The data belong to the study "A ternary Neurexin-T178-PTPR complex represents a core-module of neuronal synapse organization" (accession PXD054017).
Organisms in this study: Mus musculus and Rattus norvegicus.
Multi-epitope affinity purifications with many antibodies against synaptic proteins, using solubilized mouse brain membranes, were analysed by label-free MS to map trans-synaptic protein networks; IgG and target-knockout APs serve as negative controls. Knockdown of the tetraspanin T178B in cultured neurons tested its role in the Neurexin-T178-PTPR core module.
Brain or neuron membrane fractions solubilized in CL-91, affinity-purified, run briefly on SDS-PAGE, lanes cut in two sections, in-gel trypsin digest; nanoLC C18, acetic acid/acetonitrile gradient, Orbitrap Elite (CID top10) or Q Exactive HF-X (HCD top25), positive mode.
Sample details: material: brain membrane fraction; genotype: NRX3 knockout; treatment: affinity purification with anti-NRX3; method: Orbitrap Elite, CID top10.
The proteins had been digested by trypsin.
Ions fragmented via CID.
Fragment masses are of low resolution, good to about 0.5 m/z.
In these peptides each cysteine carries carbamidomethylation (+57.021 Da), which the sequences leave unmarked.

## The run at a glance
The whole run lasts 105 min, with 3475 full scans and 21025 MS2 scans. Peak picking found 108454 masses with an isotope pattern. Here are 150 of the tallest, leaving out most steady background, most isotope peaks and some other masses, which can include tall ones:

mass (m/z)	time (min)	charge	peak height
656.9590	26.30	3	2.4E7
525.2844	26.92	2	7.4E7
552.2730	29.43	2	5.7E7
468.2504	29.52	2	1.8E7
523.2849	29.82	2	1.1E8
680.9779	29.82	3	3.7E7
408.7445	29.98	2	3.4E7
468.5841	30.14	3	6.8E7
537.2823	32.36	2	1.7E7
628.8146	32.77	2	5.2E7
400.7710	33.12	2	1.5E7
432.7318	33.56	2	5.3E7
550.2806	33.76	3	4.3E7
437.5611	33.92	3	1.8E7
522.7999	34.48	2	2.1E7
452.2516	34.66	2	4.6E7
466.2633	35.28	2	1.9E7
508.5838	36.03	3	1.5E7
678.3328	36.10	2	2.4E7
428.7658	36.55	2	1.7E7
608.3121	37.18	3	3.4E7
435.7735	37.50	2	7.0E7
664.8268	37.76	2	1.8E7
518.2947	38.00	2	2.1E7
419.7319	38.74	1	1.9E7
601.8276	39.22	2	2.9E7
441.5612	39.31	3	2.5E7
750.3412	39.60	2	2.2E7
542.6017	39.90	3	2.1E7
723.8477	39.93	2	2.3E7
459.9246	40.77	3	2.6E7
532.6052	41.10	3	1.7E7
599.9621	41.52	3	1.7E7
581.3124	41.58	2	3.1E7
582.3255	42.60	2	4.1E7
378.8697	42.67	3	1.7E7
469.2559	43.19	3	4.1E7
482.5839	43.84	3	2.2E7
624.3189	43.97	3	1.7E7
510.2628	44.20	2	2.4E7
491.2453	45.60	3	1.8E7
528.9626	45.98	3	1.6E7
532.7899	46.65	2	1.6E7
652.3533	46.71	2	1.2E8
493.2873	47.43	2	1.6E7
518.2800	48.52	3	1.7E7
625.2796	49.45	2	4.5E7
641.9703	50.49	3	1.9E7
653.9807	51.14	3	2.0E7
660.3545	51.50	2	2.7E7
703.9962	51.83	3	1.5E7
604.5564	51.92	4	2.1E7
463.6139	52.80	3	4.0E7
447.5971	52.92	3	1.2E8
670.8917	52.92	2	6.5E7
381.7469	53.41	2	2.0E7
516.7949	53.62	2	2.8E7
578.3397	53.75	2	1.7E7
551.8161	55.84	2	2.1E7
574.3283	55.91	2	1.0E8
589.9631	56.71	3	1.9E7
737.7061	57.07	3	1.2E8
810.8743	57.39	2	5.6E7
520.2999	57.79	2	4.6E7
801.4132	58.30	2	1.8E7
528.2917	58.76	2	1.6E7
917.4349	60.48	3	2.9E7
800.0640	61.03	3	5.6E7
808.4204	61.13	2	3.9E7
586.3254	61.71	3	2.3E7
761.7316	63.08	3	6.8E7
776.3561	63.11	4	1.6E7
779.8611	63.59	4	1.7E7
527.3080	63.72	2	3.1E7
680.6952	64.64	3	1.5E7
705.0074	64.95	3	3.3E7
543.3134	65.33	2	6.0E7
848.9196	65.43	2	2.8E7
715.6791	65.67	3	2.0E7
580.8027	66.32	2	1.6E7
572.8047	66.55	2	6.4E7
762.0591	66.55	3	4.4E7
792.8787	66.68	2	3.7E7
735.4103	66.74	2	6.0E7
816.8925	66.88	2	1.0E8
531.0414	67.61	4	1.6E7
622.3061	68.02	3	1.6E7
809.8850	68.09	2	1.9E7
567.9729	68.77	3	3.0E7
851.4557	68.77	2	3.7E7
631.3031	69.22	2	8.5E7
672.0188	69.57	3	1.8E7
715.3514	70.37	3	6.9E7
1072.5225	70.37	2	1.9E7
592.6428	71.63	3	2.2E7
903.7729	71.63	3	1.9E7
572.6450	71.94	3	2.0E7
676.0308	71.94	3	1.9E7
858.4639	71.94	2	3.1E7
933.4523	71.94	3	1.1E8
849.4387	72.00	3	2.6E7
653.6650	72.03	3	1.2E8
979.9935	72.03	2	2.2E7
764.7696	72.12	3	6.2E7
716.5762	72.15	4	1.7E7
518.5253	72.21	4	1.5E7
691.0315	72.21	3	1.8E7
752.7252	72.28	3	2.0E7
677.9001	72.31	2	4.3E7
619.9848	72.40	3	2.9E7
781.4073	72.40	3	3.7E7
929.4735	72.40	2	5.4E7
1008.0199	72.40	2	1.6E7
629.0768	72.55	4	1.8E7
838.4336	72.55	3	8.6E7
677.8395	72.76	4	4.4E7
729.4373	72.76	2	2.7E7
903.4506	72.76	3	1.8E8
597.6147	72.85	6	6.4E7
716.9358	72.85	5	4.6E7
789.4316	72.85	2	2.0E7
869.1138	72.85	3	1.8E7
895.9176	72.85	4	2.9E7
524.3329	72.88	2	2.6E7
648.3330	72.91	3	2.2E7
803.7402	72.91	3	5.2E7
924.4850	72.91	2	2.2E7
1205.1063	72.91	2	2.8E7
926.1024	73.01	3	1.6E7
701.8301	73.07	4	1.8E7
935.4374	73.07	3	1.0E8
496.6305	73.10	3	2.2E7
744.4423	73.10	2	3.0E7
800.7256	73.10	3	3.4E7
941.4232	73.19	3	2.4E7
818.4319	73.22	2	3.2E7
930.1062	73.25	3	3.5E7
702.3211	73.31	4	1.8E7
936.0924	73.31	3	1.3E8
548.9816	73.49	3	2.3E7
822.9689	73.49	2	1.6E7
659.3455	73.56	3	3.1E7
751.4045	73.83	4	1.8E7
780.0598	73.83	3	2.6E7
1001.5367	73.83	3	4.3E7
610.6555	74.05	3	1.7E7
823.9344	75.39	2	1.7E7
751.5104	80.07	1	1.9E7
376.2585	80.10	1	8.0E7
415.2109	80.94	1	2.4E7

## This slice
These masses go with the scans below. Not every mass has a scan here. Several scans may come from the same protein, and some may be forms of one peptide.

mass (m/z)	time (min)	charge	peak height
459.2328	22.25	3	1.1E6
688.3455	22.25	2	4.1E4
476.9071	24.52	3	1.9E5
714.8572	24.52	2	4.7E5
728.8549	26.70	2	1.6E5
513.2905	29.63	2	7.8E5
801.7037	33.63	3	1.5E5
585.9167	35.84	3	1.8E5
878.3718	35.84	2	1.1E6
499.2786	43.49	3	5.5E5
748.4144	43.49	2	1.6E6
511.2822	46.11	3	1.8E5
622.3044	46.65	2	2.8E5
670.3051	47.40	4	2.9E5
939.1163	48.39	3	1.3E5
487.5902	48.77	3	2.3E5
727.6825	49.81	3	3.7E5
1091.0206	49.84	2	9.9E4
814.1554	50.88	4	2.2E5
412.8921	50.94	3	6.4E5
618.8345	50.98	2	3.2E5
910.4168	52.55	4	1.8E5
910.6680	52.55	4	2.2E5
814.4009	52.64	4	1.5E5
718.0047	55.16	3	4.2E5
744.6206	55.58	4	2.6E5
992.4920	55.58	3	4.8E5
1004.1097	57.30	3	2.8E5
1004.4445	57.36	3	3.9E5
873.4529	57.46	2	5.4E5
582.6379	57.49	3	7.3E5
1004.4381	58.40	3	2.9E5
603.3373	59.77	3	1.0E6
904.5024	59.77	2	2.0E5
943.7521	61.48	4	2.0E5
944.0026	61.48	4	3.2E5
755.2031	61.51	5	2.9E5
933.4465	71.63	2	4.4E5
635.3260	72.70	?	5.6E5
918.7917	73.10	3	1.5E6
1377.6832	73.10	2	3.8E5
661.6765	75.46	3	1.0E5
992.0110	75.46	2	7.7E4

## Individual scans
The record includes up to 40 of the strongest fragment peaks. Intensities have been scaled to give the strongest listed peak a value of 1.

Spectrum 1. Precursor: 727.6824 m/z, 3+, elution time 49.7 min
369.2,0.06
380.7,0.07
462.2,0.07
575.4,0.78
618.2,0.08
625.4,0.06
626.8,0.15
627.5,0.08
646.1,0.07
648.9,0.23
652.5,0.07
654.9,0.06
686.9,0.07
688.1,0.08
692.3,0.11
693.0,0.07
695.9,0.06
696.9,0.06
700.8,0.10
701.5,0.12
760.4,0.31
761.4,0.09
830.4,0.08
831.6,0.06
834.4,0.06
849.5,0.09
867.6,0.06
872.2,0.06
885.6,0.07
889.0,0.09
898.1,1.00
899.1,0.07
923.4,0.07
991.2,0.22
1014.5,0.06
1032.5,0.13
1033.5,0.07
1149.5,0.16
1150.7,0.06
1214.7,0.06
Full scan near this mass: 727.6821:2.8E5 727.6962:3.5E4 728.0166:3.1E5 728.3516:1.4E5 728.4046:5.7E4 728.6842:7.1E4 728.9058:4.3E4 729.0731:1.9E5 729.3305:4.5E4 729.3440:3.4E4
Explained peaks: 760.4 = y7, 380.7 = y7++, 923.4 = y8 +Y, 462.2 = y8++, 1149.5 = y10 +PE, 575.4 = y10++, 648.9 = y11++ +F, 849.5 = y15++, 898.1 = y16++ +P, 991.2 = y18++ +SV, 885.6 = b9, 1032.5 = b10 +F, 369.2 = b4-H2O, 1014.5 = b10-H2O, 761.4 = y7 iso1, 1033.5 = b10 iso1, 1150.7 = y10 iso1
Best candidate: TVSVPSEGQFPEYPQEGTTK
Est. probability: 0.90
Also possible: n/a

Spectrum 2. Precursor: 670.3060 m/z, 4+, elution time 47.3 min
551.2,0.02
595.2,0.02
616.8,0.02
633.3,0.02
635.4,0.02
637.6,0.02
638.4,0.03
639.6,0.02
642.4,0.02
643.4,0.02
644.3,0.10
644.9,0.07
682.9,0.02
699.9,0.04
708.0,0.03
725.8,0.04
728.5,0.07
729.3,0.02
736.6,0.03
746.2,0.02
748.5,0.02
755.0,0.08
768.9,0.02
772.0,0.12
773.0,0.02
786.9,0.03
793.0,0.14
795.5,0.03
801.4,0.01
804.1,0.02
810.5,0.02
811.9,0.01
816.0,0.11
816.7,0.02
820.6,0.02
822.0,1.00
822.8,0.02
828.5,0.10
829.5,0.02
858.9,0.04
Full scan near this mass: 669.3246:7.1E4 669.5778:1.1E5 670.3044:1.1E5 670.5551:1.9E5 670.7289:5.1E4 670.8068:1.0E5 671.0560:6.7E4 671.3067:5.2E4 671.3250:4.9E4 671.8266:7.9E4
Explained peaks: 795.5 = y6, 699.9 = y12++, 728.5 = y13++ +G, 772.0 = y14++ +S, 828.5 = y15++ +L, 793.0 = y21+++, 822.0 = y22+++ +S, 816.0 = y22-H2O+++
Best candidate: SQSNSEDFKLSGPSNSSMEDFTKR
Est. probability: 0.99
Also possible: n/a

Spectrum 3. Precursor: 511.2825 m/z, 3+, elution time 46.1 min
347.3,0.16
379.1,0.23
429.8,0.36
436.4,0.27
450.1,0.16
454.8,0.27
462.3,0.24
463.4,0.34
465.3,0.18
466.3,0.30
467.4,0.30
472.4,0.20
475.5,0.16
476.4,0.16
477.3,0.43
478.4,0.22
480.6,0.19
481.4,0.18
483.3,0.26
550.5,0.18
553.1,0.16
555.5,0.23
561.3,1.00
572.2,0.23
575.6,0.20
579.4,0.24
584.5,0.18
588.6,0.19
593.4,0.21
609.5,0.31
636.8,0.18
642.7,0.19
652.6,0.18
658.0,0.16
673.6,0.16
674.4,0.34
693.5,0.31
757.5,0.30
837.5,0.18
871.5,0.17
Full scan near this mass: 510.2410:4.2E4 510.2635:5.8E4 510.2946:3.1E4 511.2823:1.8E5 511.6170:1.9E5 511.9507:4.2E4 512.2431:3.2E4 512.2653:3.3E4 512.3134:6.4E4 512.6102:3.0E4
Explained peaks: 347.3 = y3 +LSK, 462.3 = y4 +D, 561.3 = y5 +V, 674.4 = y6 +L, 757.5 = b7, 429.8 = b8++ +T, 693.5 = b13++, 477.3 = b9-H2O++, 584.5 = b11-H2O++, 379.1 = b7++ or y7-H2O++, 593.4 = b11++ or y11-H2O++
Best candidate: KLSDQANTLVDLSK
Est. probability: 0.99
Also possible: n/a

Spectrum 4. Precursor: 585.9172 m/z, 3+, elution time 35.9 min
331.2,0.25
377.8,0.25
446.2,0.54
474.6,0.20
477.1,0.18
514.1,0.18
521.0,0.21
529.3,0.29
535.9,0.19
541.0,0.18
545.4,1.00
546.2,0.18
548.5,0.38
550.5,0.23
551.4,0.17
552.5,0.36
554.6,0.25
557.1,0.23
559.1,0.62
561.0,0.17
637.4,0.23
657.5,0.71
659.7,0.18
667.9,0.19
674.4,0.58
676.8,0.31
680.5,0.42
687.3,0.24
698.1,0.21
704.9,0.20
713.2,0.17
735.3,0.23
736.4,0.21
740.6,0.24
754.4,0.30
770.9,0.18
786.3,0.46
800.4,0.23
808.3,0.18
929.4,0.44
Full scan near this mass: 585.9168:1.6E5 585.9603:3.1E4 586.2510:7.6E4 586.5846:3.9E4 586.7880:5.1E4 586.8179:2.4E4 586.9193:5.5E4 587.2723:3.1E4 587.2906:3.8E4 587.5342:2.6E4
Explained peaks: 331.2 = y3 +PSK, 446.2 = y4 +D, 545.4 = y5 +V, 674.4 = y6 +E, 704.9 = y12++, 786.3 = y13++ +Y, 477.1 = b4, 808.3 = b7 +SDE, 713.2 = b12++, 546.2 = y5 iso1
Best candidate: ALYESDENCEVDPSK
Est. probability: 0.99
Also possible: n/a

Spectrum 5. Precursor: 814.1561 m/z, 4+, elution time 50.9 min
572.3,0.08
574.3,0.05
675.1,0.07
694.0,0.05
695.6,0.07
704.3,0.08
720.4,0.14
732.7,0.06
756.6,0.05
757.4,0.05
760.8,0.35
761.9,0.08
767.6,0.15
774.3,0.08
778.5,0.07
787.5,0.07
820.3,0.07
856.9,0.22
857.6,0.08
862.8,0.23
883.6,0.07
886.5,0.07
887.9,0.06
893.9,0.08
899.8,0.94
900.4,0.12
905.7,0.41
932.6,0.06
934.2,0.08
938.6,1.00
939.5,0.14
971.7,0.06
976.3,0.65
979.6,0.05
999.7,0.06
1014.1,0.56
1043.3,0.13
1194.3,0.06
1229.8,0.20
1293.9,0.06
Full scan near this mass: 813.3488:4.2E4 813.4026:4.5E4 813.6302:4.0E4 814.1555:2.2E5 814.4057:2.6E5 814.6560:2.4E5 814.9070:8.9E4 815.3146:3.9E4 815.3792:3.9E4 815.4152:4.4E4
Explained peaks: 757.4 = y7, 886.5 = y8 +E, 572.3 = y10++ +EK, 694.0 = y12++ +KD, 883.6 = y15++ +YSE, 934.2 = y16++ +T, 999.7 = y17++ +M, 1043.3 = y18++ +S, 767.6 = y20+++ +SQ, 1194.3 = y21++ +S, 1229.8 = y22++ +A, 820.3 = y22+++, 1293.9 = y23++ +Q, 862.8 = y23+++, 905.7 = y24+++ +Q, 938.6 = y25+++ +V, 976.3 = y26+++ +L, 1014.1 = y27+++ +L, 900.4 = b24+++, 856.9 = y23-H2O+++, 778.5 = b7-H2O
Best candidate: TLLLVQQASSQSMTYSEKDEKENSLPNGR
Est. probability: 0.99
Also possible: n/a

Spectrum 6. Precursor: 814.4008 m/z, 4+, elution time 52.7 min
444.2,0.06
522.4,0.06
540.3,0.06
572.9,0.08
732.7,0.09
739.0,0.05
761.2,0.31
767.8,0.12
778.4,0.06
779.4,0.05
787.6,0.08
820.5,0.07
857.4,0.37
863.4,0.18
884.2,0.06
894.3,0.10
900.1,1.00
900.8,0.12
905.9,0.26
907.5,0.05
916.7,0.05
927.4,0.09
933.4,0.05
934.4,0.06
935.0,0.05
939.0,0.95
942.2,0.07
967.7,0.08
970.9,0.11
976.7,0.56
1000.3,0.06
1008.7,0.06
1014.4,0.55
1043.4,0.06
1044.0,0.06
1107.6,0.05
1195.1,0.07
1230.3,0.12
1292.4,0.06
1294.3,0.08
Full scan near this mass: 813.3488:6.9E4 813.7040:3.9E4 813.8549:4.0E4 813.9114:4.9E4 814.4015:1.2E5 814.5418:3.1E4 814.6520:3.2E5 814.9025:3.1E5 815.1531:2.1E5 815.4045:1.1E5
Against scan 5, this peptide measures about 0.98 Da heavier. Recurring here: scan 5's y18++, y20+++, y22++, y23++, y24+++, y25+++, y26+++ and y27+++.
Explained peaks: 444.2 = y4, 572.9 = y10++, 884.2 = y15++, 1043.4 = y18++ +SMT, 1107.6 = y19++ +Q, 767.8 = y20+++ +S, 1230.3 = y22++ +AS, 1294.3 = y23++ +Q, 863.4 = y23+++, 905.9 = y24+++ +Q, 939.0 = y25+++ +V, 976.7 = y26+++ +L, 1014.4 = y27+++ +L, 540.3 = b5, 522.4 = b5-H2O, 894.3 = b24-H2O+++, 900.1 = b24+++ or y24-H2O+++
Best candidate: TLLLVQQASSQSMTYSEKDEKENSLPN[Deamidated]GR
Est. probability: 0.85
Also possible: n/a

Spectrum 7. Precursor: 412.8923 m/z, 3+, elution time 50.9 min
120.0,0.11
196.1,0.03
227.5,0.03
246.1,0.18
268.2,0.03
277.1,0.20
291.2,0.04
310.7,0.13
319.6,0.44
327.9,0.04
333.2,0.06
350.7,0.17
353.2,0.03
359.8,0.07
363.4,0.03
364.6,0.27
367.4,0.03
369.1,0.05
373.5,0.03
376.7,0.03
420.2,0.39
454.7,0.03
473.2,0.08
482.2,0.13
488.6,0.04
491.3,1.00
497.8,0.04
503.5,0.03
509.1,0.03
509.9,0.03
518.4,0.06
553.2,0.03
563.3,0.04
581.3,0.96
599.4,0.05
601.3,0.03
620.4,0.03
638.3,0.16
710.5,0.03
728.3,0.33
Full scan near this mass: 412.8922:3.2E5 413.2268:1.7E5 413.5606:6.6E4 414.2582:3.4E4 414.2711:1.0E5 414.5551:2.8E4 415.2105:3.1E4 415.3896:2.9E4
Explained peaks: 333.2 = y2 +WK, 420.2 = y3 +S, 491.3 = y4 +A, 246.1 = y4++, 638.3 = y5 +F, 319.6 = y5++, 369.1 = y6++ +V, 497.8 = y8++ +KE, 599.4 = b5, 473.2 = y4-H2O, 310.7 = y5-H2O++, 353.2 = b3-H2O, 482.2 = b4-H2O, 581.3 = b5-H2O, 120.0 = immonium F
Best candidate: ELKEVFASWK
Est. probability: 0.99
Also possible: n/a

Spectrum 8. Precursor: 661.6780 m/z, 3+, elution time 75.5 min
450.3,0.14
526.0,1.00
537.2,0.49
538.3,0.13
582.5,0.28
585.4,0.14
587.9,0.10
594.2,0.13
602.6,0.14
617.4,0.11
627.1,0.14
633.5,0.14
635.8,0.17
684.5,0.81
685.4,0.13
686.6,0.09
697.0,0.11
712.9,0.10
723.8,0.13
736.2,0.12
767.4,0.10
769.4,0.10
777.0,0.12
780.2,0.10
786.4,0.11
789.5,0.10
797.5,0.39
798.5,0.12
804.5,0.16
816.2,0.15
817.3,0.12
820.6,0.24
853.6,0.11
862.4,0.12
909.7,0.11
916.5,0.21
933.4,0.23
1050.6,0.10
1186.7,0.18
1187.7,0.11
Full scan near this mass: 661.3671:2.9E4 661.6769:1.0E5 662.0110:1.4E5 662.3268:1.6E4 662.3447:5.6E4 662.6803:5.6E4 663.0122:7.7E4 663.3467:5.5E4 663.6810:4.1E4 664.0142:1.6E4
Explained peaks: 450.3 = y3 +QFR, 537.2 = y4 +S, 684.5 = y5 +F, 797.5 = y6 +L, 1050.6 = y9 +PGV, 526.0 = y9++, 582.5 = y10++ +L, 780.2 = y13++ +FTF, 853.6 = y14++ +F, 820.6 = b6, 933.4 = b7 +L, 1186.7 = b10 +PGV, 594.2 = b10++, 723.8 = b12++ +LF, 767.4 = b13++ +S, 916.5 = b7-NH3, 538.3 = y4 iso1, 685.4 = y5 iso1, 798.5 = y6 iso1, 1187.7 = b10 iso1
Best candidate: YNFFTFLPGVLFSQFR
Est. probability: 0.99
Also possible: n/a

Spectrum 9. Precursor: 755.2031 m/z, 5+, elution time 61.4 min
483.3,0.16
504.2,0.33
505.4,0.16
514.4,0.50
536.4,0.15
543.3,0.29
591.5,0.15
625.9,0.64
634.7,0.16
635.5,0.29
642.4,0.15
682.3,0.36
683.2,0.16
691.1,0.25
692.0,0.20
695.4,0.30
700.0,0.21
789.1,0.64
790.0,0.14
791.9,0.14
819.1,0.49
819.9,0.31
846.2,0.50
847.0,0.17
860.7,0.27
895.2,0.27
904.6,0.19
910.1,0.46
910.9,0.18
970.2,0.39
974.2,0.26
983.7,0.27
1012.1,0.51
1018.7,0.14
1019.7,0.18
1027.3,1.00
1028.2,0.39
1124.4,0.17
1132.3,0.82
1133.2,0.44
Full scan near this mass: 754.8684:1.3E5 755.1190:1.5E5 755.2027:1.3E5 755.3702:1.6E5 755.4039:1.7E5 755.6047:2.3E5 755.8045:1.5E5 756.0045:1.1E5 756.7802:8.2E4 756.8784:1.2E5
Explained peaks: 543.3 = y5, 642.4 = y6 +V, 789.1 = y14++, 983.7 = y17++ +FQN, 1132.3 = y20++ +PLS, 504.2 = b4, 514.4 = b9++, 1124.4 = b10 +P, 591.5 = b11++ +G, 860.7 = b16++, 1012.1 = b27+++, 895.2 = b17-H2O++, 691.1 = y12++ or b13++, 1027.3 = y18++ or b9
Best candidate: RPLHPALNQPGSLQPLSFQNPVYHLNNPVPAMPK
Est. probability: 0.99
Also possible: n/a

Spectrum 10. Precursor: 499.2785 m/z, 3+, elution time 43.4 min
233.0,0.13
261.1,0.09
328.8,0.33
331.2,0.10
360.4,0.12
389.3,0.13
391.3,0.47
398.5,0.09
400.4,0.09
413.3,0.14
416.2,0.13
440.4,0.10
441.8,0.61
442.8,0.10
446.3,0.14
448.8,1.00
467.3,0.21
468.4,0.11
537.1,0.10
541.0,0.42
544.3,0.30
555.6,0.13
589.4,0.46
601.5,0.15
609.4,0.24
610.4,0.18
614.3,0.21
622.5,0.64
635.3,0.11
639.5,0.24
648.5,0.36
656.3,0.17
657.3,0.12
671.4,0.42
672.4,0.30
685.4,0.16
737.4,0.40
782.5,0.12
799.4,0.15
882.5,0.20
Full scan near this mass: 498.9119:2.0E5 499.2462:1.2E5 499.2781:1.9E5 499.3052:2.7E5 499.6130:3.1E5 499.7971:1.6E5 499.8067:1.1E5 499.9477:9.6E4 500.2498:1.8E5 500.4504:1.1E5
Explained peaks: 544.3 = y4, 672.4 = y5 +Q, 882.5 = y7 +PI, 441.8 = y7++, 648.5 = y11++, 614.3 = b6, 639.5 = y11-H2O++, 416.2 = y3 or b4, 541.0 = y9++ or b10++
Best candidate: SLTNPTPIQQQLR
Est. probability: 0.90
Also possible: n/a

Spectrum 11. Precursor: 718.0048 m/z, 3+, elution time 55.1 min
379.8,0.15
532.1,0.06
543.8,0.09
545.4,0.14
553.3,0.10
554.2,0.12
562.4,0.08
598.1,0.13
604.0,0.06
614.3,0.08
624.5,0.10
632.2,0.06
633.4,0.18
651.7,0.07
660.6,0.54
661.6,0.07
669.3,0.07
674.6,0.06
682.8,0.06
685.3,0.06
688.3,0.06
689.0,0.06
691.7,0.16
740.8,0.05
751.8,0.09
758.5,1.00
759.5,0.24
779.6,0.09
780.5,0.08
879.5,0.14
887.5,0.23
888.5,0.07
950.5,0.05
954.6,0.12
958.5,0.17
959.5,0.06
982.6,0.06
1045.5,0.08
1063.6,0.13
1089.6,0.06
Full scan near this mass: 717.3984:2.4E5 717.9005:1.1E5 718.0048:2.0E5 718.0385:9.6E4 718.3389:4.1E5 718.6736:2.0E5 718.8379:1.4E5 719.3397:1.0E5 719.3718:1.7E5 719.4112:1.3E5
Explained peaks: 562.4 = y5, 758.5 = y7 +PV, 379.8 = y7++, 887.5 = y8 +E, 958.5 = y9 +A, 1089.6 = y10 +M, 751.8 = y15++, 982.6 = y20++, 879.5 = b10, 950.5 = b11 +A, 1063.6 = b12 +L, 598.1 = b13++ +M, 633.4 = b14++ +A, 624.5 = b14-H2O++, 689.0 = b15-H2O++, 545.4 = y10++ or y5-NH3, 759.5 = y7 iso1, 888.5 = y8 iso1, 959.5 = y9 iso1
Best candidate: STGSMSVASAALMAEPVQN[Deamidated]GSR
Est. probability: 0.80
Also possible: STGSMSVASAALMAEPVQ[Deamidated]NGSR, probability 0.05

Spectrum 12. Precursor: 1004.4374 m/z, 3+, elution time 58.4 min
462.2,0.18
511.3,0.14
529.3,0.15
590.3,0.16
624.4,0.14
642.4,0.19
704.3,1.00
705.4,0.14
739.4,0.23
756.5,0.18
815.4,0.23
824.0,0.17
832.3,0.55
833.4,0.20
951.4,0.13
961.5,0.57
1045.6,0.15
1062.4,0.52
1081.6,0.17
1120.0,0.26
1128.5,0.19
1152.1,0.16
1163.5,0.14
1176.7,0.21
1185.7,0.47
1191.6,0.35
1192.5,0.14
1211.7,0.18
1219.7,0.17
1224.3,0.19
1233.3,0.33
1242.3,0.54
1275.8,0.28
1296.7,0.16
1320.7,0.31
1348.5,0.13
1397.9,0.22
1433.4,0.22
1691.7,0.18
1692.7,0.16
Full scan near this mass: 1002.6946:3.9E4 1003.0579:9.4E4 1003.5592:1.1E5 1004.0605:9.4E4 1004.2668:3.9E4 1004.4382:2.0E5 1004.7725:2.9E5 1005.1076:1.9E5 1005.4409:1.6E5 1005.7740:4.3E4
Explained peaks: 462.2 = y4, 590.3 = y5 +Q, 704.3 = y6 +N, 832.3 = y7 +Q, 961.5 = y8 +E, 1062.4 = y9 +T, 1191.6 = y10 +E, 1320.7 = y11 +E, 1128.5 = y19++, 1185.7 = y20++ +N, 1242.3 = y21++ +L, 529.3 = b5, 642.4 = b6 +L, 756.5 = b7 +N, 1219.7 = b11, 1691.7 = b15, 1211.7 = b21++, 1275.8 = b22++ +Q, 1397.9 = b24++ +DE, 1433.4 = b25++ +A, 815.4 = y7-NH3, 1176.7 = y20-H2O++, 511.3 = b5-H2O, 624.4 = b6-H2O, 1081.6 = b19-H2O++, 739.4 = b13++ or b7-NH3, 705.4 = y6 iso1, 833.4 = y7 iso1, 1192.5 = y10 iso1, 1692.7 = b15 iso1
Best candidate: TAAWVLNN[Deamidated]GQYEEDVEETEQNQDEAK
Est. probability: 0.85
Also possible: TAAWVLNNGQ[Deamidated]YEEDVEETEQNQDEAK, probability 0.05

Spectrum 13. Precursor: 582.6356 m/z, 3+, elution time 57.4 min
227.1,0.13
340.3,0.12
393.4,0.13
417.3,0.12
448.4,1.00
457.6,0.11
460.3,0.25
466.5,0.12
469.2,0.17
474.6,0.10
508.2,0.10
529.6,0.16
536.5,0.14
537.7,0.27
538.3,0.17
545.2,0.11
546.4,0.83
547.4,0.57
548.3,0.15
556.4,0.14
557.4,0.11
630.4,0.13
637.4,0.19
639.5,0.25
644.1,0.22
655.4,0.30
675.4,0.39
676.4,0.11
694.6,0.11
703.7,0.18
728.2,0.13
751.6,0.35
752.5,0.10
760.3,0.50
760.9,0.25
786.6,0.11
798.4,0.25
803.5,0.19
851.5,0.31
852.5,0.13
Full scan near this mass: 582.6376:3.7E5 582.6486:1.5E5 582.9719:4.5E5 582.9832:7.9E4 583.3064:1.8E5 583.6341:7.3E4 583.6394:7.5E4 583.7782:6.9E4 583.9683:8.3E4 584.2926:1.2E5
Explained peaks: 460.3 = y3 +WVR, 547.4 = y4 +S, 675.4 = y5 +Q, 803.5 = y6 +Q, 466.5 = y7++ +Q, 546.4 = y8++ +C, 639.5 = y10++ +SV, 703.7 = y11++ +E, 760.3 = y12++ +L, 340.3 = b3 +ILL, 556.4 = b5 +ES, 655.4 = b6 +V, 536.5 = b9++ +CQQ, 644.1 = b11++ +QS, 786.6 = b13++ +WV, 751.6 = y12-H2O++, 538.3 = b5-H2O, 637.4 = b6-H2O, 548.3 = y4 iso1, 676.4 = y5 iso1
Best candidate: ILLESVCQQQSWVR
Est. probability: 0.99
Also possible: n/a

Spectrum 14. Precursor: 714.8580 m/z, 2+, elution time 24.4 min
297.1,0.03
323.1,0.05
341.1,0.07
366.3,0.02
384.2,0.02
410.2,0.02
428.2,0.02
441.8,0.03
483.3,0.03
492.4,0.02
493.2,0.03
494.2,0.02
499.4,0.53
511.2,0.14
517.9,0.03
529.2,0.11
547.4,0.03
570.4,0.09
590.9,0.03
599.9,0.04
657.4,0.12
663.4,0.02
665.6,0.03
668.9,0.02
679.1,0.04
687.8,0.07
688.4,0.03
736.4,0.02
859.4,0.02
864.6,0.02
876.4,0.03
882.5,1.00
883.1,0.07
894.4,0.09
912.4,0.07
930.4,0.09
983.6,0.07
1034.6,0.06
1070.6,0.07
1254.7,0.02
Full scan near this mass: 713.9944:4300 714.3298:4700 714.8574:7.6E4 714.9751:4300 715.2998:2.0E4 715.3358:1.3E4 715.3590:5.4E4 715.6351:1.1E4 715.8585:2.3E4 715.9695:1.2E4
Explained peaks: 499.4 = y4, 570.4 = y5 +A, 657.4 = y6 +S, 882.5 = y8 +PQ, 441.8 = y8++, 983.6 = y9 +T, 1070.6 = y10 +S, 599.9 = y11++ +Q, 547.4 = b5, 859.4 = b8 +PQS, 930.4 = b9 +A, 1254.7 = b12 +PQV, 864.6 = y8-H2O, 483.3 = y9-H2O++, 590.9 = y11-H2O++, 341.1 = b3-H2O, 428.2 = b4-H2O, 529.2 = b5-H2O, 912.4 = b9-H2O
Best candidate: ETQSTPQSAPQVR
Est. probability: 0.99
Also possible: n/a

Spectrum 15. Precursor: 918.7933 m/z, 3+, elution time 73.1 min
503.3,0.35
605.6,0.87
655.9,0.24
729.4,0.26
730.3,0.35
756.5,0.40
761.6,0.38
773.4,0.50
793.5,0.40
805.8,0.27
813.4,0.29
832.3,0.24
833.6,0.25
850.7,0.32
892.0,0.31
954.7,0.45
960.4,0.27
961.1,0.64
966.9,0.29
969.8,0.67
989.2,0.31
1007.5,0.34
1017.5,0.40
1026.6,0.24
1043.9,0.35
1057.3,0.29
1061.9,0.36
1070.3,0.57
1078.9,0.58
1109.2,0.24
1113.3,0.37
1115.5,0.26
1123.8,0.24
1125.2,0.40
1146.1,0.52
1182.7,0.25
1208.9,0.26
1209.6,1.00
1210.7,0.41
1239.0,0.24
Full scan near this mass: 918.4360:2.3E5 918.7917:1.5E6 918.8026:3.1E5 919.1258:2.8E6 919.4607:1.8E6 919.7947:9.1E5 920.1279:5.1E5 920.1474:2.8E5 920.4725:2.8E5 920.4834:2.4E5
Explained peaks: 793.5 = y7, 1209.6 = y11, 605.6 = y11++, 655.9 = y12++ +T, 756.5 = y14++ +SN, 969.8 = y18++, 1026.6 = y19++ +N, 1070.3 = y20++ +S, 503.3 = b4, 773.4 = b14++, 850.7 = b16++ +PG, 960.4 = y18-H2O++, 1239.0 = y23-H2O++ or y23-NH3++, 1210.7 = y11 iso1
Best candidate: FLLEISNPDTISNTPGFDGYIDLGR
Est. probability: 0.90
Also possible: n/a

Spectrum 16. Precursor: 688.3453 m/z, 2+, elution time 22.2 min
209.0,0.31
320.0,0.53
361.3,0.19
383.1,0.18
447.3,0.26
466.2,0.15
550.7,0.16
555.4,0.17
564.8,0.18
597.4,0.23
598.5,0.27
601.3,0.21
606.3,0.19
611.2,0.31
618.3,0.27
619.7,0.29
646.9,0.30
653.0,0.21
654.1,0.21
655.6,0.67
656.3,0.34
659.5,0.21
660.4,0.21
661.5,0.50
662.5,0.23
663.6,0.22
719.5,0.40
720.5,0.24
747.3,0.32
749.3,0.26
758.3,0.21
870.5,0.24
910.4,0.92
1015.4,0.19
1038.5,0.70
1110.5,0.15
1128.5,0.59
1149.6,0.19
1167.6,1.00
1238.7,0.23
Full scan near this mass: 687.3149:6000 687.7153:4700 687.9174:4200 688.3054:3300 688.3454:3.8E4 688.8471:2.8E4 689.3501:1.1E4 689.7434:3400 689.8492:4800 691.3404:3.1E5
Explained peaks: 361.3 = y3 +ITK, 618.3 = y5 +QE, 747.3 = y6 +E, 910.4 = y7 +Y, 1038.5 = y8 +K, 1167.6 = y9 +E, 1238.7 = y10 +A, 619.7 = y10++, 209.0 = b2 +HA, 466.2 = b4 +EK, 758.3 = b6 +YE, 1015.4 = b8 +QE, 1128.5 = b9 +I, 564.8 = b9++, 1149.6 = y9-H2O, 320.0 = b3-H2O, 1110.5 = b9-H2O, 601.3 = y5-NH3 or a5
Best candidate: HAEKYEQEITK
Est. probability: 0.99
Also possible: n/a

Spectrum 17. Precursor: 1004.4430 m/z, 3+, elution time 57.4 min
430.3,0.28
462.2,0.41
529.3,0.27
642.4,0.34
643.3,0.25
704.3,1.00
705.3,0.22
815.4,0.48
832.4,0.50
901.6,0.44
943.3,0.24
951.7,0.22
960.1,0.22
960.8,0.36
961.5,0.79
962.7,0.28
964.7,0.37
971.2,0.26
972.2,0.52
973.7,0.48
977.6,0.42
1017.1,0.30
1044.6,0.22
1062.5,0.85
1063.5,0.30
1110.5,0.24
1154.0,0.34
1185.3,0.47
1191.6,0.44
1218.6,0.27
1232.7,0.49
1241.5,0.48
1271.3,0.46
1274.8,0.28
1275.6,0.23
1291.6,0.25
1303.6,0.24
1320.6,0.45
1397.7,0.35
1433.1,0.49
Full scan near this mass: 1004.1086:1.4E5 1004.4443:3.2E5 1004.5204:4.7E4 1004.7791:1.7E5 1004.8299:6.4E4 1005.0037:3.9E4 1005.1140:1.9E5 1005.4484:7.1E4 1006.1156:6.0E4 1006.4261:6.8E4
Explained peaks: 462.2 = y4, 704.3 = y6 +NQ, 832.4 = y7 +Q, 961.5 = y8 +E, 1062.5 = y9 +T, 1191.6 = y10 +E, 1320.6 = y11 +E, 1185.3 = y20++, 1241.5 = y21++ +L, 1291.6 = y22++ +V, 430.3 = b4, 529.3 = b5 +V, 642.4 = b6 +L, 1218.6 = b11, 1154.0 = b20++, 815.4 = y7-NH3, 943.3 = y8-H2O, 1303.6 = y11-NH3, 901.6 = b16-H2O++, 705.3 = y6 iso1, 962.7 = y8 iso1, 1063.5 = y9 iso1
Best candidate: TAAWVLNNGQYEEDVEETEQNQDEAK at M+1
Est. probability: 0.80
Also possible: TAAWVLNN[Deamidated]GQYEEDVEETEQNQDEAK, probability 0.10

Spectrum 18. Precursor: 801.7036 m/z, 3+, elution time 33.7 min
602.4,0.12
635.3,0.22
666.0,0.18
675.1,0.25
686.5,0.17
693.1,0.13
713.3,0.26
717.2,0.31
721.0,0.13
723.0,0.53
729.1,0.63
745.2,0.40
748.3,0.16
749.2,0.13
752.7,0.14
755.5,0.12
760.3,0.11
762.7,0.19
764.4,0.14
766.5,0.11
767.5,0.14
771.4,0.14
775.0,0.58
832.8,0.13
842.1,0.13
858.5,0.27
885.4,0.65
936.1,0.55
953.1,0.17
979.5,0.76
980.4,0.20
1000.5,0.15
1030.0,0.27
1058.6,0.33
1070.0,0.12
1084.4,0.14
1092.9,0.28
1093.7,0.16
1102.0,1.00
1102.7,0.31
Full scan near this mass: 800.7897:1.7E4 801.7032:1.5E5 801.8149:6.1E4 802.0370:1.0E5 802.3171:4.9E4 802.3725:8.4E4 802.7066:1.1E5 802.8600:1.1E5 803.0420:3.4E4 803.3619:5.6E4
Explained peaks: 764.4 = y7, 713.3 = y13++, 842.1 = y15++ +EK, 885.4 = y16++ +S, 936.1 = y17++ +T, 979.5 = y18++ +S, 1030.0 = y19++ +T, 1058.6 = y20++ +G, 1102.0 = y21++ +S
Best candidate: SISGTSTSEKPNSM[Oxidation]DTANTSPFK
Est. probability: 0.99
Also possible: n/a

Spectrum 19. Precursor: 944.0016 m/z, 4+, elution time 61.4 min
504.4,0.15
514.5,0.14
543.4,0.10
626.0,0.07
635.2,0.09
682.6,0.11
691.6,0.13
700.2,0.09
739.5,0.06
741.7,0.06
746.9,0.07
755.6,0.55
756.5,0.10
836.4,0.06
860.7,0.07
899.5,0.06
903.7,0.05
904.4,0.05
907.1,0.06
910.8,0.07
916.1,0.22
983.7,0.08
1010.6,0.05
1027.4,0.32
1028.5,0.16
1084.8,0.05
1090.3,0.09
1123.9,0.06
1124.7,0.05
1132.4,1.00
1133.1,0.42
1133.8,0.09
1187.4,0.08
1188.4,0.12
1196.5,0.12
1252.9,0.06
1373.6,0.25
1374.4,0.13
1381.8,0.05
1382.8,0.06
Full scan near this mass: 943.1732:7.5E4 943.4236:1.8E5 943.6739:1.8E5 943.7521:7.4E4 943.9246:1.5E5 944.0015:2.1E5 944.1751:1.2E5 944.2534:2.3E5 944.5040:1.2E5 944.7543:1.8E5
Explained peaks: 543.4 = y5, 739.5 = y7 +PV, 983.7 = y17++, 1132.4 = y20++ +PLS, 1252.9 = y22++ +LQ, 1373.6 = y25++ +PGS, 916.1 = y25+++, 504.4 = b4, 899.5 = b8, 514.5 = b9++ +Q, 1124.7 = b10 +P, 635.2 = b12++ +GS, 1381.8 = b13 +L, 691.6 = b13++, 860.7 = b16++ +QPL, 904.4 = b17++ +S, 1133.8 = b31+++, 1010.6 = b9-NH3, 1027.4 = y18++ or b9, 1196.5 = y21++ or b22++
Best candidate: RPLHPALNQPGSLQPLSFQNPVYHLNNPVPAMPK at M+1
Est. probability: 0.25
Also possible: RPLHPALNQPGSLQPLSFQN[Deamidated]PVYHLNNPVPAMPK, probability 0.15; RPLHPALNQPGSLQPLSFQNPVYHLN[Deamidated]NPVPAMPK, probability 0.10; RPLHPALNQPGSLQPLSFQNPVYHLNN[Deamidated]PVPAMPK, probability 0.10

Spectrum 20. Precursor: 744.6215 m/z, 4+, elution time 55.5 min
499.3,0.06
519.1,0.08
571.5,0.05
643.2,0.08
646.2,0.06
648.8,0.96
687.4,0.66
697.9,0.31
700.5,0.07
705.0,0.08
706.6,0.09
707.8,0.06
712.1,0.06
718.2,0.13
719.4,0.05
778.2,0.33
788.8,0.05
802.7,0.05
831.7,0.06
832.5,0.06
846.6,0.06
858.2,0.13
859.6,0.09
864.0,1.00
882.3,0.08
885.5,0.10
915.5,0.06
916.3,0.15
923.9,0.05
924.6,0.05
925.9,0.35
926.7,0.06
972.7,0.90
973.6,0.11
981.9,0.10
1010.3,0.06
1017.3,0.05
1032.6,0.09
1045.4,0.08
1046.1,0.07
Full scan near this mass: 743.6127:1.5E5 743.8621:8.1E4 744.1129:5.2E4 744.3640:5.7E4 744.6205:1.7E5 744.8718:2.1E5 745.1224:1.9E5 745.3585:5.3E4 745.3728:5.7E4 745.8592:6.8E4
Relative to scan 1, the neutral mass is about 794.43 Da heavier. Recurring here: that scan's b9 and b10. Shifted by that mass, divided by the ion's charge: that scan's y7++ to 778.2 (y14++ here), y8++ to 859.6 (y15++ here), y10++ to 972.7 (y17++ here), y11++ to 1046.1 (y18++ here).
Explained peaks: 778.2 = y14++, 519.1 = y14+++, 859.6 = y15++ +Y, 972.7 = y17++ +PE, 648.8 = y17+++, 1046.1 = y18++ +F, 697.9 = y18+++, 864.0 = y23+++, 925.9 = y25+++ +SV, 885.5 = b9, 1032.6 = b10 +F
Best candidate: TVSVPSEGQFPEYPQEGTTKLEVPAER
Est. probability: 0.90
Also possible: n/a

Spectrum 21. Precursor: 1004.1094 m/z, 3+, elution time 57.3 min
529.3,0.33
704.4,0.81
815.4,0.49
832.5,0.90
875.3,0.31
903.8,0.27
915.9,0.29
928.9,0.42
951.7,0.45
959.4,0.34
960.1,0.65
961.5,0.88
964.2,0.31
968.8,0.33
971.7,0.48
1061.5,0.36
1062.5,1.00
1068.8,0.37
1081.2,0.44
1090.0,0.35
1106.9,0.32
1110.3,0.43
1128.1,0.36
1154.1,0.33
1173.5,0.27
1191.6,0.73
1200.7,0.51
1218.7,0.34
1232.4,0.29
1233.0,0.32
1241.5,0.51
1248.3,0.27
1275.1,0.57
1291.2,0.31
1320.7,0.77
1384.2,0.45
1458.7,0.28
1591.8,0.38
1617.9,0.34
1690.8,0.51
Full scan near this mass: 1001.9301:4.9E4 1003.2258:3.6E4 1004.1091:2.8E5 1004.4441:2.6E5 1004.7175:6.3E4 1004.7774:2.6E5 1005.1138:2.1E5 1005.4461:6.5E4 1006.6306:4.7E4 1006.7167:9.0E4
Compared with scan 12, this peptide measures about 0.98 Da lighter. The peaks in common include that scan's b5, y6, y7, y8, y9, y10, y11 and y19++.
Explained peaks: 704.4 = y6, 832.5 = y7 +Q, 961.5 = y8 +E, 1062.5 = y9 +T, 1191.6 = y10 +E, 1320.7 = y11 +E, 1128.1 = y19++, 1241.5 = y21++ +LN, 1291.2 = y22++ +V, 1384.2 = y23++ +W, 529.3 = b5, 1218.7 = b11, 1591.8 = b14 +EED, 1690.8 = b15 +V, 1090.0 = b19++, 1154.1 = b20++ +Q, 1275.1 = b22++ +NQ, 1173.5 = y10-H2O, 1200.7 = b11-H2O, 1458.7 = b13-H2O, 1081.2 = b19-H2O++
Best candidate: TAAWVLNNGQYEEDVEETEQNQDEAK
Est. probability: 0.90
Also possible: n/a

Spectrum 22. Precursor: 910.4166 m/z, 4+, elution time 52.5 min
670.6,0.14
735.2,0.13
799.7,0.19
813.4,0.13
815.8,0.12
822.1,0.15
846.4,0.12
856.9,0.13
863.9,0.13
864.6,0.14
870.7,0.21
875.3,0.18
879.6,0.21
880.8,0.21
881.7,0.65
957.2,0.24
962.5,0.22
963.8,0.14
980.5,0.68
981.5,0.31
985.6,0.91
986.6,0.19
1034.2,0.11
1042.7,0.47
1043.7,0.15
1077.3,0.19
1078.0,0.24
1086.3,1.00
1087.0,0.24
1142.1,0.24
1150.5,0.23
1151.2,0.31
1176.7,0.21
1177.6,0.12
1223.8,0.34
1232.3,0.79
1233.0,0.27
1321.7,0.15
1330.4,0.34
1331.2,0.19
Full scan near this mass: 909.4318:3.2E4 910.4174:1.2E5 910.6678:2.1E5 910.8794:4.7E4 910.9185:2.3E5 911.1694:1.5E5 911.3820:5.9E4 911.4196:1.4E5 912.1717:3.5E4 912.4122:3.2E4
Explained peaks: 813.4 = y6, 957.2 = y16++, 985.6 = y17++ +G, 1042.7 = y18++ +N, 1086.3 = y19++ +S, 1150.5 = y20++ +E, 1232.3 = y21++ +Y, 1330.4 = y23++ +PV, 879.6 = b8, 980.5 = b9 +T, 1176.7 = b11 +PV, 670.6 = b12++ +Y, 735.2 = b13++ +E, 863.9 = b16++ +SNG, 962.5 = b9-H2O, 981.5 = b9 iso1, 1177.6 = b11 iso1
Best candidate: AIALCHNVTPVYESNGVTDQAEAEKQFEDSCR
Est. probability: 0.90
Also possible: n/a

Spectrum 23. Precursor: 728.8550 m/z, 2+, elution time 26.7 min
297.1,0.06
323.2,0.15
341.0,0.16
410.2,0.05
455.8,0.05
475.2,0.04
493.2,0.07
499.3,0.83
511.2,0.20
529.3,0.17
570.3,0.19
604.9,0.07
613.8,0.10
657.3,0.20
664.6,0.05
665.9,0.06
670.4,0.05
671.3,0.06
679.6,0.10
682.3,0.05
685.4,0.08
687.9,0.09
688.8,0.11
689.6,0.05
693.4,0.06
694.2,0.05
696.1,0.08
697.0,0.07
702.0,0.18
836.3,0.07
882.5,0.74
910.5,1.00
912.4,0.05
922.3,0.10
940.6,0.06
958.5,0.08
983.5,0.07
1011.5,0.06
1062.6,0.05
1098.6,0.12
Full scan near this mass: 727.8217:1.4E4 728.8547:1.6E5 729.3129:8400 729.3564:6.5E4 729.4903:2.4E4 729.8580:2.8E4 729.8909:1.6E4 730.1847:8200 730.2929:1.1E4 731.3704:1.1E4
Compared with scan 14, this peptide measures about 27.99 Da heavier. The peaks in common include scan 14's y4 and y5. Shifted by that mass, divided by the ion's charge: that scan's b9 to 958.5, y6 to 685.4, y8 to 910.5, y8++ to 455.8, y9 to 1011.5.
Explained peaks: 499.3 = y4, 570.3 = y5 +A, 685.4 = y6 +S[Formyl], 910.5 = y8 +PQ, 455.8 = y8++, 1011.5 = y9 +T, 1098.6 = y10 +S, 613.8 = y11++ +Q, 664.6 = y12++ +T, 958.5 = b9, 341.0 = b3-H2O, 529.3 = b5-H2O
Best candidate: ETQSTPQS[Formyl]APQVR
Est. probability: 0.75
Also possible: n/a

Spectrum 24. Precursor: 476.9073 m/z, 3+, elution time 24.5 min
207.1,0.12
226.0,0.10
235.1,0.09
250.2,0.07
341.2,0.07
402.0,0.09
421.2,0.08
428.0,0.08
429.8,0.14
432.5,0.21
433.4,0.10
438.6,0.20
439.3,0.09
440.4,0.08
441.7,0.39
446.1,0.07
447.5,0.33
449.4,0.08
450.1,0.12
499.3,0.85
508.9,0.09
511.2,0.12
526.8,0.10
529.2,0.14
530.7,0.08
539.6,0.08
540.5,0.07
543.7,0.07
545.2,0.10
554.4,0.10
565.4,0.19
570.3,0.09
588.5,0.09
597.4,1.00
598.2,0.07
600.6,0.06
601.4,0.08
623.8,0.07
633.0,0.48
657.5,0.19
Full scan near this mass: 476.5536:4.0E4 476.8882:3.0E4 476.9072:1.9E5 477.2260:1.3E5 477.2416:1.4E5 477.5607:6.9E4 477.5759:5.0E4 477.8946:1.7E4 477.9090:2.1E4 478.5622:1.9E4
The same neutral mass as scan 14, in a different charge state and at about the same time. Shared peaks include that scan's y4, y5, y6 and y8++.
Explained peaks: 402.0 = y3 +QVR, 499.3 = y4 +P, 250.2 = y4++, 570.3 = y5 +A, 657.5 = y6 +S, 441.7 = y8++ +PQ, 446.1 = b4, 341.2 = b3-H2O, 529.2 = b5-H2O, 421.2 = b8-H2O++
Best candidate: ETQSTPQSAPQVR
Est. probability: 0.99
Also possible: n/a

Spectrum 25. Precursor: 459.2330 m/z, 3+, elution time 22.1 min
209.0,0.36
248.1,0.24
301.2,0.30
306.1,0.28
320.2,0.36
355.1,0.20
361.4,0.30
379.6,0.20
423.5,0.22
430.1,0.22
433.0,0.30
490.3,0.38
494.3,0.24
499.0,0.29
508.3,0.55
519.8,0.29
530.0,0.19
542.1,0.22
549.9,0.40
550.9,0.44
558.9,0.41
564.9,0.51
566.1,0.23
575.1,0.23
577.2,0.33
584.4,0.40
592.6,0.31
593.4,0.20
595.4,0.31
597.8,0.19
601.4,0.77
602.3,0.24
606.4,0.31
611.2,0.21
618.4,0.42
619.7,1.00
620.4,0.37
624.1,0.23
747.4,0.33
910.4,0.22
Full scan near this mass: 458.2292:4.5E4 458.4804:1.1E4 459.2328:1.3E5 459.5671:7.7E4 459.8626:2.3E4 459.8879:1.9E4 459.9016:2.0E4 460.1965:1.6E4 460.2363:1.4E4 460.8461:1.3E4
Same neutral mass as scan 16, at another charge and at about the same time. Shared peaks include scan 16's b2, b9++, y3, y5, y6, y7 and y10++.
Explained peaks: 248.1 = y2 +TK, 361.4 = y3 +I, 490.3 = y4 +E, 618.4 = y5 +Q, 747.4 = y6 +E, 910.4 = y7 +Y, 519.8 = y8++ +K, 584.4 = y9++ +E, 619.7 = y10++ +A, 209.0 = b2 +HA, 379.6 = b6++, 508.3 = b8++ +QE, 564.9 = b9++ +I, 320.2 = b3-H2O, 306.1 = b5-H2O++
Best candidate: HAEKYEQEITK
Est. probability: 0.99
Also possible: n/a

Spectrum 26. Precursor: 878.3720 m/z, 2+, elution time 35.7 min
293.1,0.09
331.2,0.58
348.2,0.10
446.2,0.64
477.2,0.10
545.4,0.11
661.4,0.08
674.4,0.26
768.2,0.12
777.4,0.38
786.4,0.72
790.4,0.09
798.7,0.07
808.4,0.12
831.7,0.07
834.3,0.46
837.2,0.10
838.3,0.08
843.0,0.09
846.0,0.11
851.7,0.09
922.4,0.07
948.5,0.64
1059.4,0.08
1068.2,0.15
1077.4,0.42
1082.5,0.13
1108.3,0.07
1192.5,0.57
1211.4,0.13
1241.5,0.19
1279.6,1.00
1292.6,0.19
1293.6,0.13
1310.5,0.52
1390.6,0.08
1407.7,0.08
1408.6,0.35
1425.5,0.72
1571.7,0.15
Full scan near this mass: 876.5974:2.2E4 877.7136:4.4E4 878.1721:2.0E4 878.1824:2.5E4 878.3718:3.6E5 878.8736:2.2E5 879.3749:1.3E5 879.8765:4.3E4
The same neutral mass as scan 4, in a different charge state and at about the same time. The peaks in common include that scan's b4, b7, y3, y4, y5, y6 and y13++.
Explained peaks: 331.2 = y3 +PSK, 446.2 = y4 +D, 545.4 = y5 +V, 674.4 = y6 +E, 834.3 = y7 +C, 948.5 = y8 +N, 1077.4 = y9 +E, 1192.5 = y10 +D, 1279.6 = y11 +S, 1408.6 = y12 +E, 1571.7 = y13 +Y, 786.4 = y13++, 843.0 = y14++ +L, 348.2 = b3 +ALY, 477.2 = b4 +E, 808.4 = b7 +SDE, 922.4 = b8 +N, 1082.5 = b9 +C, 1211.4 = b10 +E, 1310.5 = b11 +V, 1425.5 = b12 +D, 1059.4 = y9-H2O, 1390.6 = y12-H2O, 777.4 = y13-H2O++, 661.4 = b6-H2O, 790.4 = b7-H2O, 1292.6 = b11-H2O, 1407.7 = b12-H2O, 1293.6 = b11-H2O iso1
Best candidate: ALYESDENCEVDPSK
Est. probability: 0.99
Also possible: n/a

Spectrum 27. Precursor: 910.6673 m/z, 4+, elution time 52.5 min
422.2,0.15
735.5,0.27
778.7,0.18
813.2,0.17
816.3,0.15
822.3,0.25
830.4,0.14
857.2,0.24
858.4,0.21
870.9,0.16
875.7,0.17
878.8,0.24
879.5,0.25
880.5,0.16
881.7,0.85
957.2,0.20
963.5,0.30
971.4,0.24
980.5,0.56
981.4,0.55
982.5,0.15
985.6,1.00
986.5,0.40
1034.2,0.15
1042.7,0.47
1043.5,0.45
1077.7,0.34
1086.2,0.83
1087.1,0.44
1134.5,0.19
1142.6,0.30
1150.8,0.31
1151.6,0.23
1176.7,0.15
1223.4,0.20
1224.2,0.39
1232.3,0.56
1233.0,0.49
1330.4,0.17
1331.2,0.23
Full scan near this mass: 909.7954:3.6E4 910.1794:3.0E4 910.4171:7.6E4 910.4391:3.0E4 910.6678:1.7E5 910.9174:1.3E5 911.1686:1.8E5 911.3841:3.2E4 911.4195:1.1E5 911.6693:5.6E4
Explained peaks: 422.2 = y3 +SCR, 813.2 = y6 +FED, 857.2 = y14++, 957.2 = y16++ +VT, 985.6 = y17++ +G, 1042.7 = y18++ +N, 1086.2 = y19++ +S, 1150.8 = y20++ +E, 1232.3 = y21++ +Y, 1330.4 = y23++ +PV, 879.5 = b8, 980.5 = b9 +T, 1077.7 = b10 +P, 1176.7 = b11 +V, 778.7 = b14++ +YES, 963.5 = b9-NH3, 880.5 = b8 iso1
Best candidate: AIALCHNVTPVYESNGVTDQAEAEKQFEDSCR at M+1
Est. probability: 0.55
Also possible: AIALCHNVTPVYESN[Deamidated]GVTDQAEAEKQFEDSCR, probability 0.30

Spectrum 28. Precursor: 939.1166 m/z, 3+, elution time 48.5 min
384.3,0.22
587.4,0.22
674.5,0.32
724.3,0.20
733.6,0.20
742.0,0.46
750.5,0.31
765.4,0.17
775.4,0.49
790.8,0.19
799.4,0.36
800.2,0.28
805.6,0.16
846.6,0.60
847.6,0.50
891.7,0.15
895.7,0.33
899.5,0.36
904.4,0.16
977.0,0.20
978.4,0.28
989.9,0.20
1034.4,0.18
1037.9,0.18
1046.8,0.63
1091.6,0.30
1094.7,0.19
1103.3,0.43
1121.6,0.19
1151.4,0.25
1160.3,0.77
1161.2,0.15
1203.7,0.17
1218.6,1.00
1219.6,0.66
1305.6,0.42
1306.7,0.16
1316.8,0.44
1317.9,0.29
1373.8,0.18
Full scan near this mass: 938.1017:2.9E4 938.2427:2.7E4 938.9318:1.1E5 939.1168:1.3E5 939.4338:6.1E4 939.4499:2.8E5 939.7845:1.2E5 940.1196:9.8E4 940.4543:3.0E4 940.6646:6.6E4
Explained peaks: 587.4 = y7, 674.5 = y8 +S, 775.4 = y9 +T, 846.6 = y10 +A, 1034.4 = y12 +ST, 1121.6 = y13 +S, 1218.6 = y14 +P, 1305.6 = y15 +S, 750.5 = y17++ +GH, 989.9 = y21++, 1046.8 = y22++ +N, 1103.3 = y23++ +L, 1160.3 = y24++ +N, 384.3 = b4, 724.3 = b7 +LNL, 1203.7 = b11, 1316.8 = b12 +L, 1373.8 = b13 +G, 799.4 = b15++ +HS, 891.7 = b17++ +PS, 1037.9 = y22-H2O++, 1151.4 = y24-H2O++, 977.0 = b19-H2O++ or b19-NH3++, 1219.6 = y14 iso1, 1306.7 = y15 iso1, 1317.9 = b12 iso1
Best candidate: [Gln->pyro-Glu]-QGSQLNLNDHLLGHSPSSTATSGPGGGSR
Est. probability: 0.99
Also possible: n/a

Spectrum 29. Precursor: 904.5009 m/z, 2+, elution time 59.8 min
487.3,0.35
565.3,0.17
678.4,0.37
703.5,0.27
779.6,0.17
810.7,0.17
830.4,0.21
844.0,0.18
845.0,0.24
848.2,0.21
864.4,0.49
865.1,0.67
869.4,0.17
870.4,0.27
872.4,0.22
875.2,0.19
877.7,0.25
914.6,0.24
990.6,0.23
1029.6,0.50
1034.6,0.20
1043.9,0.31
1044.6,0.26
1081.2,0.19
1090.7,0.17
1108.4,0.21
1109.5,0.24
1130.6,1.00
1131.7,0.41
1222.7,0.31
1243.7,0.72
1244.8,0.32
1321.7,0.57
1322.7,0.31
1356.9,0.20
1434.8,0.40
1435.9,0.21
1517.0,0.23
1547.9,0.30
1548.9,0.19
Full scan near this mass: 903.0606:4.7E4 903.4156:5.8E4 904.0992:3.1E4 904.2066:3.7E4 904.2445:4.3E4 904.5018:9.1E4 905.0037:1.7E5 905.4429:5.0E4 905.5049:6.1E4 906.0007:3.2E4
Explained peaks: 487.3 = y4, 914.6 = y8, 1029.6 = y9 +D, 1130.6 = y10 +T, 1243.7 = y11 +L, 1356.9 = y12 +I, 1517.0 = y13 +C, 565.3 = b4, 678.4 = b5 +L, 779.6 = b6 +T, 1109.5 = b9 +DSQ, 1222.7 = b10 +L, 1321.7 = b11 +V, 1434.8 = b12 +L, 1547.9 = b13 +L, 1131.7 = y10 iso1, 1244.8 = y11 iso1, 1322.7 = b11 iso1, 1435.9 = b12 iso1, 1548.9 = b13 iso1
Best candidate: KYCILTDSQLVLLNK
Est. probability: 0.99
Also possible: n/a

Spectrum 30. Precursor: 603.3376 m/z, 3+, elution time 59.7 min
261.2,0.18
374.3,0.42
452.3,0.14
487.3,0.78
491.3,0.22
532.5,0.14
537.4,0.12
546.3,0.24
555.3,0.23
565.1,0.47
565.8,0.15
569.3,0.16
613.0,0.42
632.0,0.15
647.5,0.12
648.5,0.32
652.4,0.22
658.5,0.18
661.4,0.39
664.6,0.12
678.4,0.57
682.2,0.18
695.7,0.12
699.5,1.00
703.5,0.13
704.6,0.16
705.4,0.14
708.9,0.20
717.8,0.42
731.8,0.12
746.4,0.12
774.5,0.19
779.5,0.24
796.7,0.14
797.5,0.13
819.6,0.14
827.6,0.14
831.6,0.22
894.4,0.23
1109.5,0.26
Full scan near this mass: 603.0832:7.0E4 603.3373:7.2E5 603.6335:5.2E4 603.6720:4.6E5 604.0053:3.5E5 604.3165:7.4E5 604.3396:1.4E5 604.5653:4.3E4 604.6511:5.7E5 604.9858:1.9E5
Same neutral mass as scan 29, in a different charge state and at about the same time. Recurring here: scan 29's b5, b6, b9 and y4.
Explained peaks: 261.2 = y2 +NK, 374.3 = y3 +L, 487.3 = y4 +L, 699.5 = y6 +LV, 827.6 = y7 +Q, 565.8 = y10++ +TDS, 452.3 = b3 +KYC, 678.4 = b5 +IL, 779.5 = b6 +T, 894.4 = b7 +D, 491.3 = b8++ +S, 1109.5 = b9 +Q, 555.3 = b9++, 661.4 = b11++ +LV, 717.8 = b12++ +L, 774.5 = b13++ +L, 569.3 = y5-NH3, 546.3 = b9-H2O++, 652.4 = b11-H2O++, 708.9 = b12-H2O++, 831.6 = b14++ or y14-H2O++
Best candidate: KYCILTDSQLVLLNK
Est. probability: 0.99
Also possible: n/a

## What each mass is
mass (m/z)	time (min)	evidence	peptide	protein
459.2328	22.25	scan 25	HAEKYEQEITK	Rasal2
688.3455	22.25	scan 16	HAEKYEQEITK	Rasal2
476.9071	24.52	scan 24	ETQSTPQSAPQVR	Rasal2
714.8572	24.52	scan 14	ETQSTPQSAPQVR	Rasal2
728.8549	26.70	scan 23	ETQSTPQS[Formyl]APQVR (uncertain)	Rasal2, if the peptide is right
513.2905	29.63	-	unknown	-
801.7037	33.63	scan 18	SISGTSTSEKPNSM[Oxidation]DTANTSPFK	Rasal2
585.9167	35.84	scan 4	ALYESDENCEVDPSK	Rasal2
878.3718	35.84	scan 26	ALYESDENCEVDPSK	Rasal2
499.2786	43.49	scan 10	SLTNPTPIQQQLR	Rasal2
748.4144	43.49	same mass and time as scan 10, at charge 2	SLTNPTPIQQQLR	Rasal2
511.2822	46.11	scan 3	KLSDQANTLVDLSK	Kcnn3
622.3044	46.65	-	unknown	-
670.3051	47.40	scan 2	SQSNSEDFKLSGPSNSSMEDFTKR	Rasal2
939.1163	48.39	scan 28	[Gln->pyro-Glu]-QGSQLNLNDHLLGHSPSSTATSGPGGGSR	Kcnn3
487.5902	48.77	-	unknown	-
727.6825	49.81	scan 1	TVSVPSEGQFPEYPQEGTTK	Rasal2
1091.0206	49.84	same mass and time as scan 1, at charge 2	TVSVPSEGQFPEYPQEGTTK	Rasal2
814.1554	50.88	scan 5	TLLLVQQASSQSMTYSEKDEKENSLPNGR	Rasal2
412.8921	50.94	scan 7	ELKEVFASWK	Rasal2
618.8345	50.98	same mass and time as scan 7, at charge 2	ELKEVFASWK	Rasal2
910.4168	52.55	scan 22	AIALCHNVTPVYESNGVTDQAEAEKQFEDSCR	Atp9a
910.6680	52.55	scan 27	AIALCHNVTPVYESNGVTDQAEAEKQFEDSCR at M+1 (uncertain)	Atp9a
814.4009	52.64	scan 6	TLLLVQQASSQSMTYSEKDEKENSLPN[Deamidated]GR	Rasal2
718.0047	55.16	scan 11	STGSMSVASAALMAEPVQN[Deamidated]GSR (site uncertain)	Rasal2
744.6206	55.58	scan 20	TVSVPSEGQFPEYPQEGTTKLEVPAER	Rasal2
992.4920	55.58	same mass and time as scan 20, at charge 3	TVSVPSEGQFPEYPQEGTTKLEVPAER	Rasal2
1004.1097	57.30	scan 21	TAAWVLNNGQYEEDVEETEQNQDEAK	Rasal2
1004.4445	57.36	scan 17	TAAWVLNNGQYEEDVEETEQNQDEAK at M+1 (modification uncertain)	Rasal2
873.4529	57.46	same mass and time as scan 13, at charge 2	ILLESVCQQQSWVR	Rasal2
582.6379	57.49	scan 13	ILLESVCQQQSWVR	Rasal2
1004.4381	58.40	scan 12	TAAWVLNN[Deamidated]GQYEEDVEETEQNQDEAK (site uncertain)	Rasal2
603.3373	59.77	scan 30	KYCILTDSQLVLLNK	Rasal2
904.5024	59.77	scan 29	KYCILTDSQLVLLNK	Rasal2
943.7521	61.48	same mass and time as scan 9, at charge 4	RPLHPALNQPGSLQPLSFQNPVYHLNNPVPAMPK	Rasal2
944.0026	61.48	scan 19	RPLHPALNQPGSLQPLSFQNPVYHLNNPVPAMPK at M+1 (only a guess)	Rasal2, if the peptide is right
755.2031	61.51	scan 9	RPLHPALNQPGSLQPLSFQNPVYHLNNPVPAMPK	Rasal2
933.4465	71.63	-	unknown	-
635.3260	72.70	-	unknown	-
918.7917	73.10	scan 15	FLLEISNPDTISNTPGFDGYIDLGR	Rasal2
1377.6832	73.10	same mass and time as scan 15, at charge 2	FLLEISNPDTISNTPGFDGYIDLGR	Rasal2
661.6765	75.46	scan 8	YNFFTFLPGVLFSQFR	Atp9a
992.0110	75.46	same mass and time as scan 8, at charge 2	YNFFTFLPGVLFSQFR	Atp9a

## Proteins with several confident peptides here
- Scans 1, 2, 4, 5, 6, 7, 9, 10, 11, 12, 13, 14, 15, 16, 17, 18, 20, 21, 24, 25, 26, 29 and 30: 16 peptides of RAS protein activator like 2 (Rasal2, E9PW37, Mus musculus). These scans cover residues 52-65, 93-107, 131-157, 163-185, 547-561, 595-604, 694-718, 762-774, 824-852, 898-944, 961-984, 1043-1064 and 1106-1142 of its 1286 residues. Scans 19 and 23 may belong here too.
- Scans 3 and 28: 2 peptides of Small conductance calcium-activated potassium channel protein 3 (Kcnn3, P58391, Mus musculus). These scans cover residues 127-155 and 621-634 of its 732 residues.
- Scans 8, 22 and 27: 2 peptides of Probable phospholipid-transporting ATPase IIA (Atp9a, O70228, Mus musculus). These scans cover residues 63-78 and 462-493 of its 1047 residues.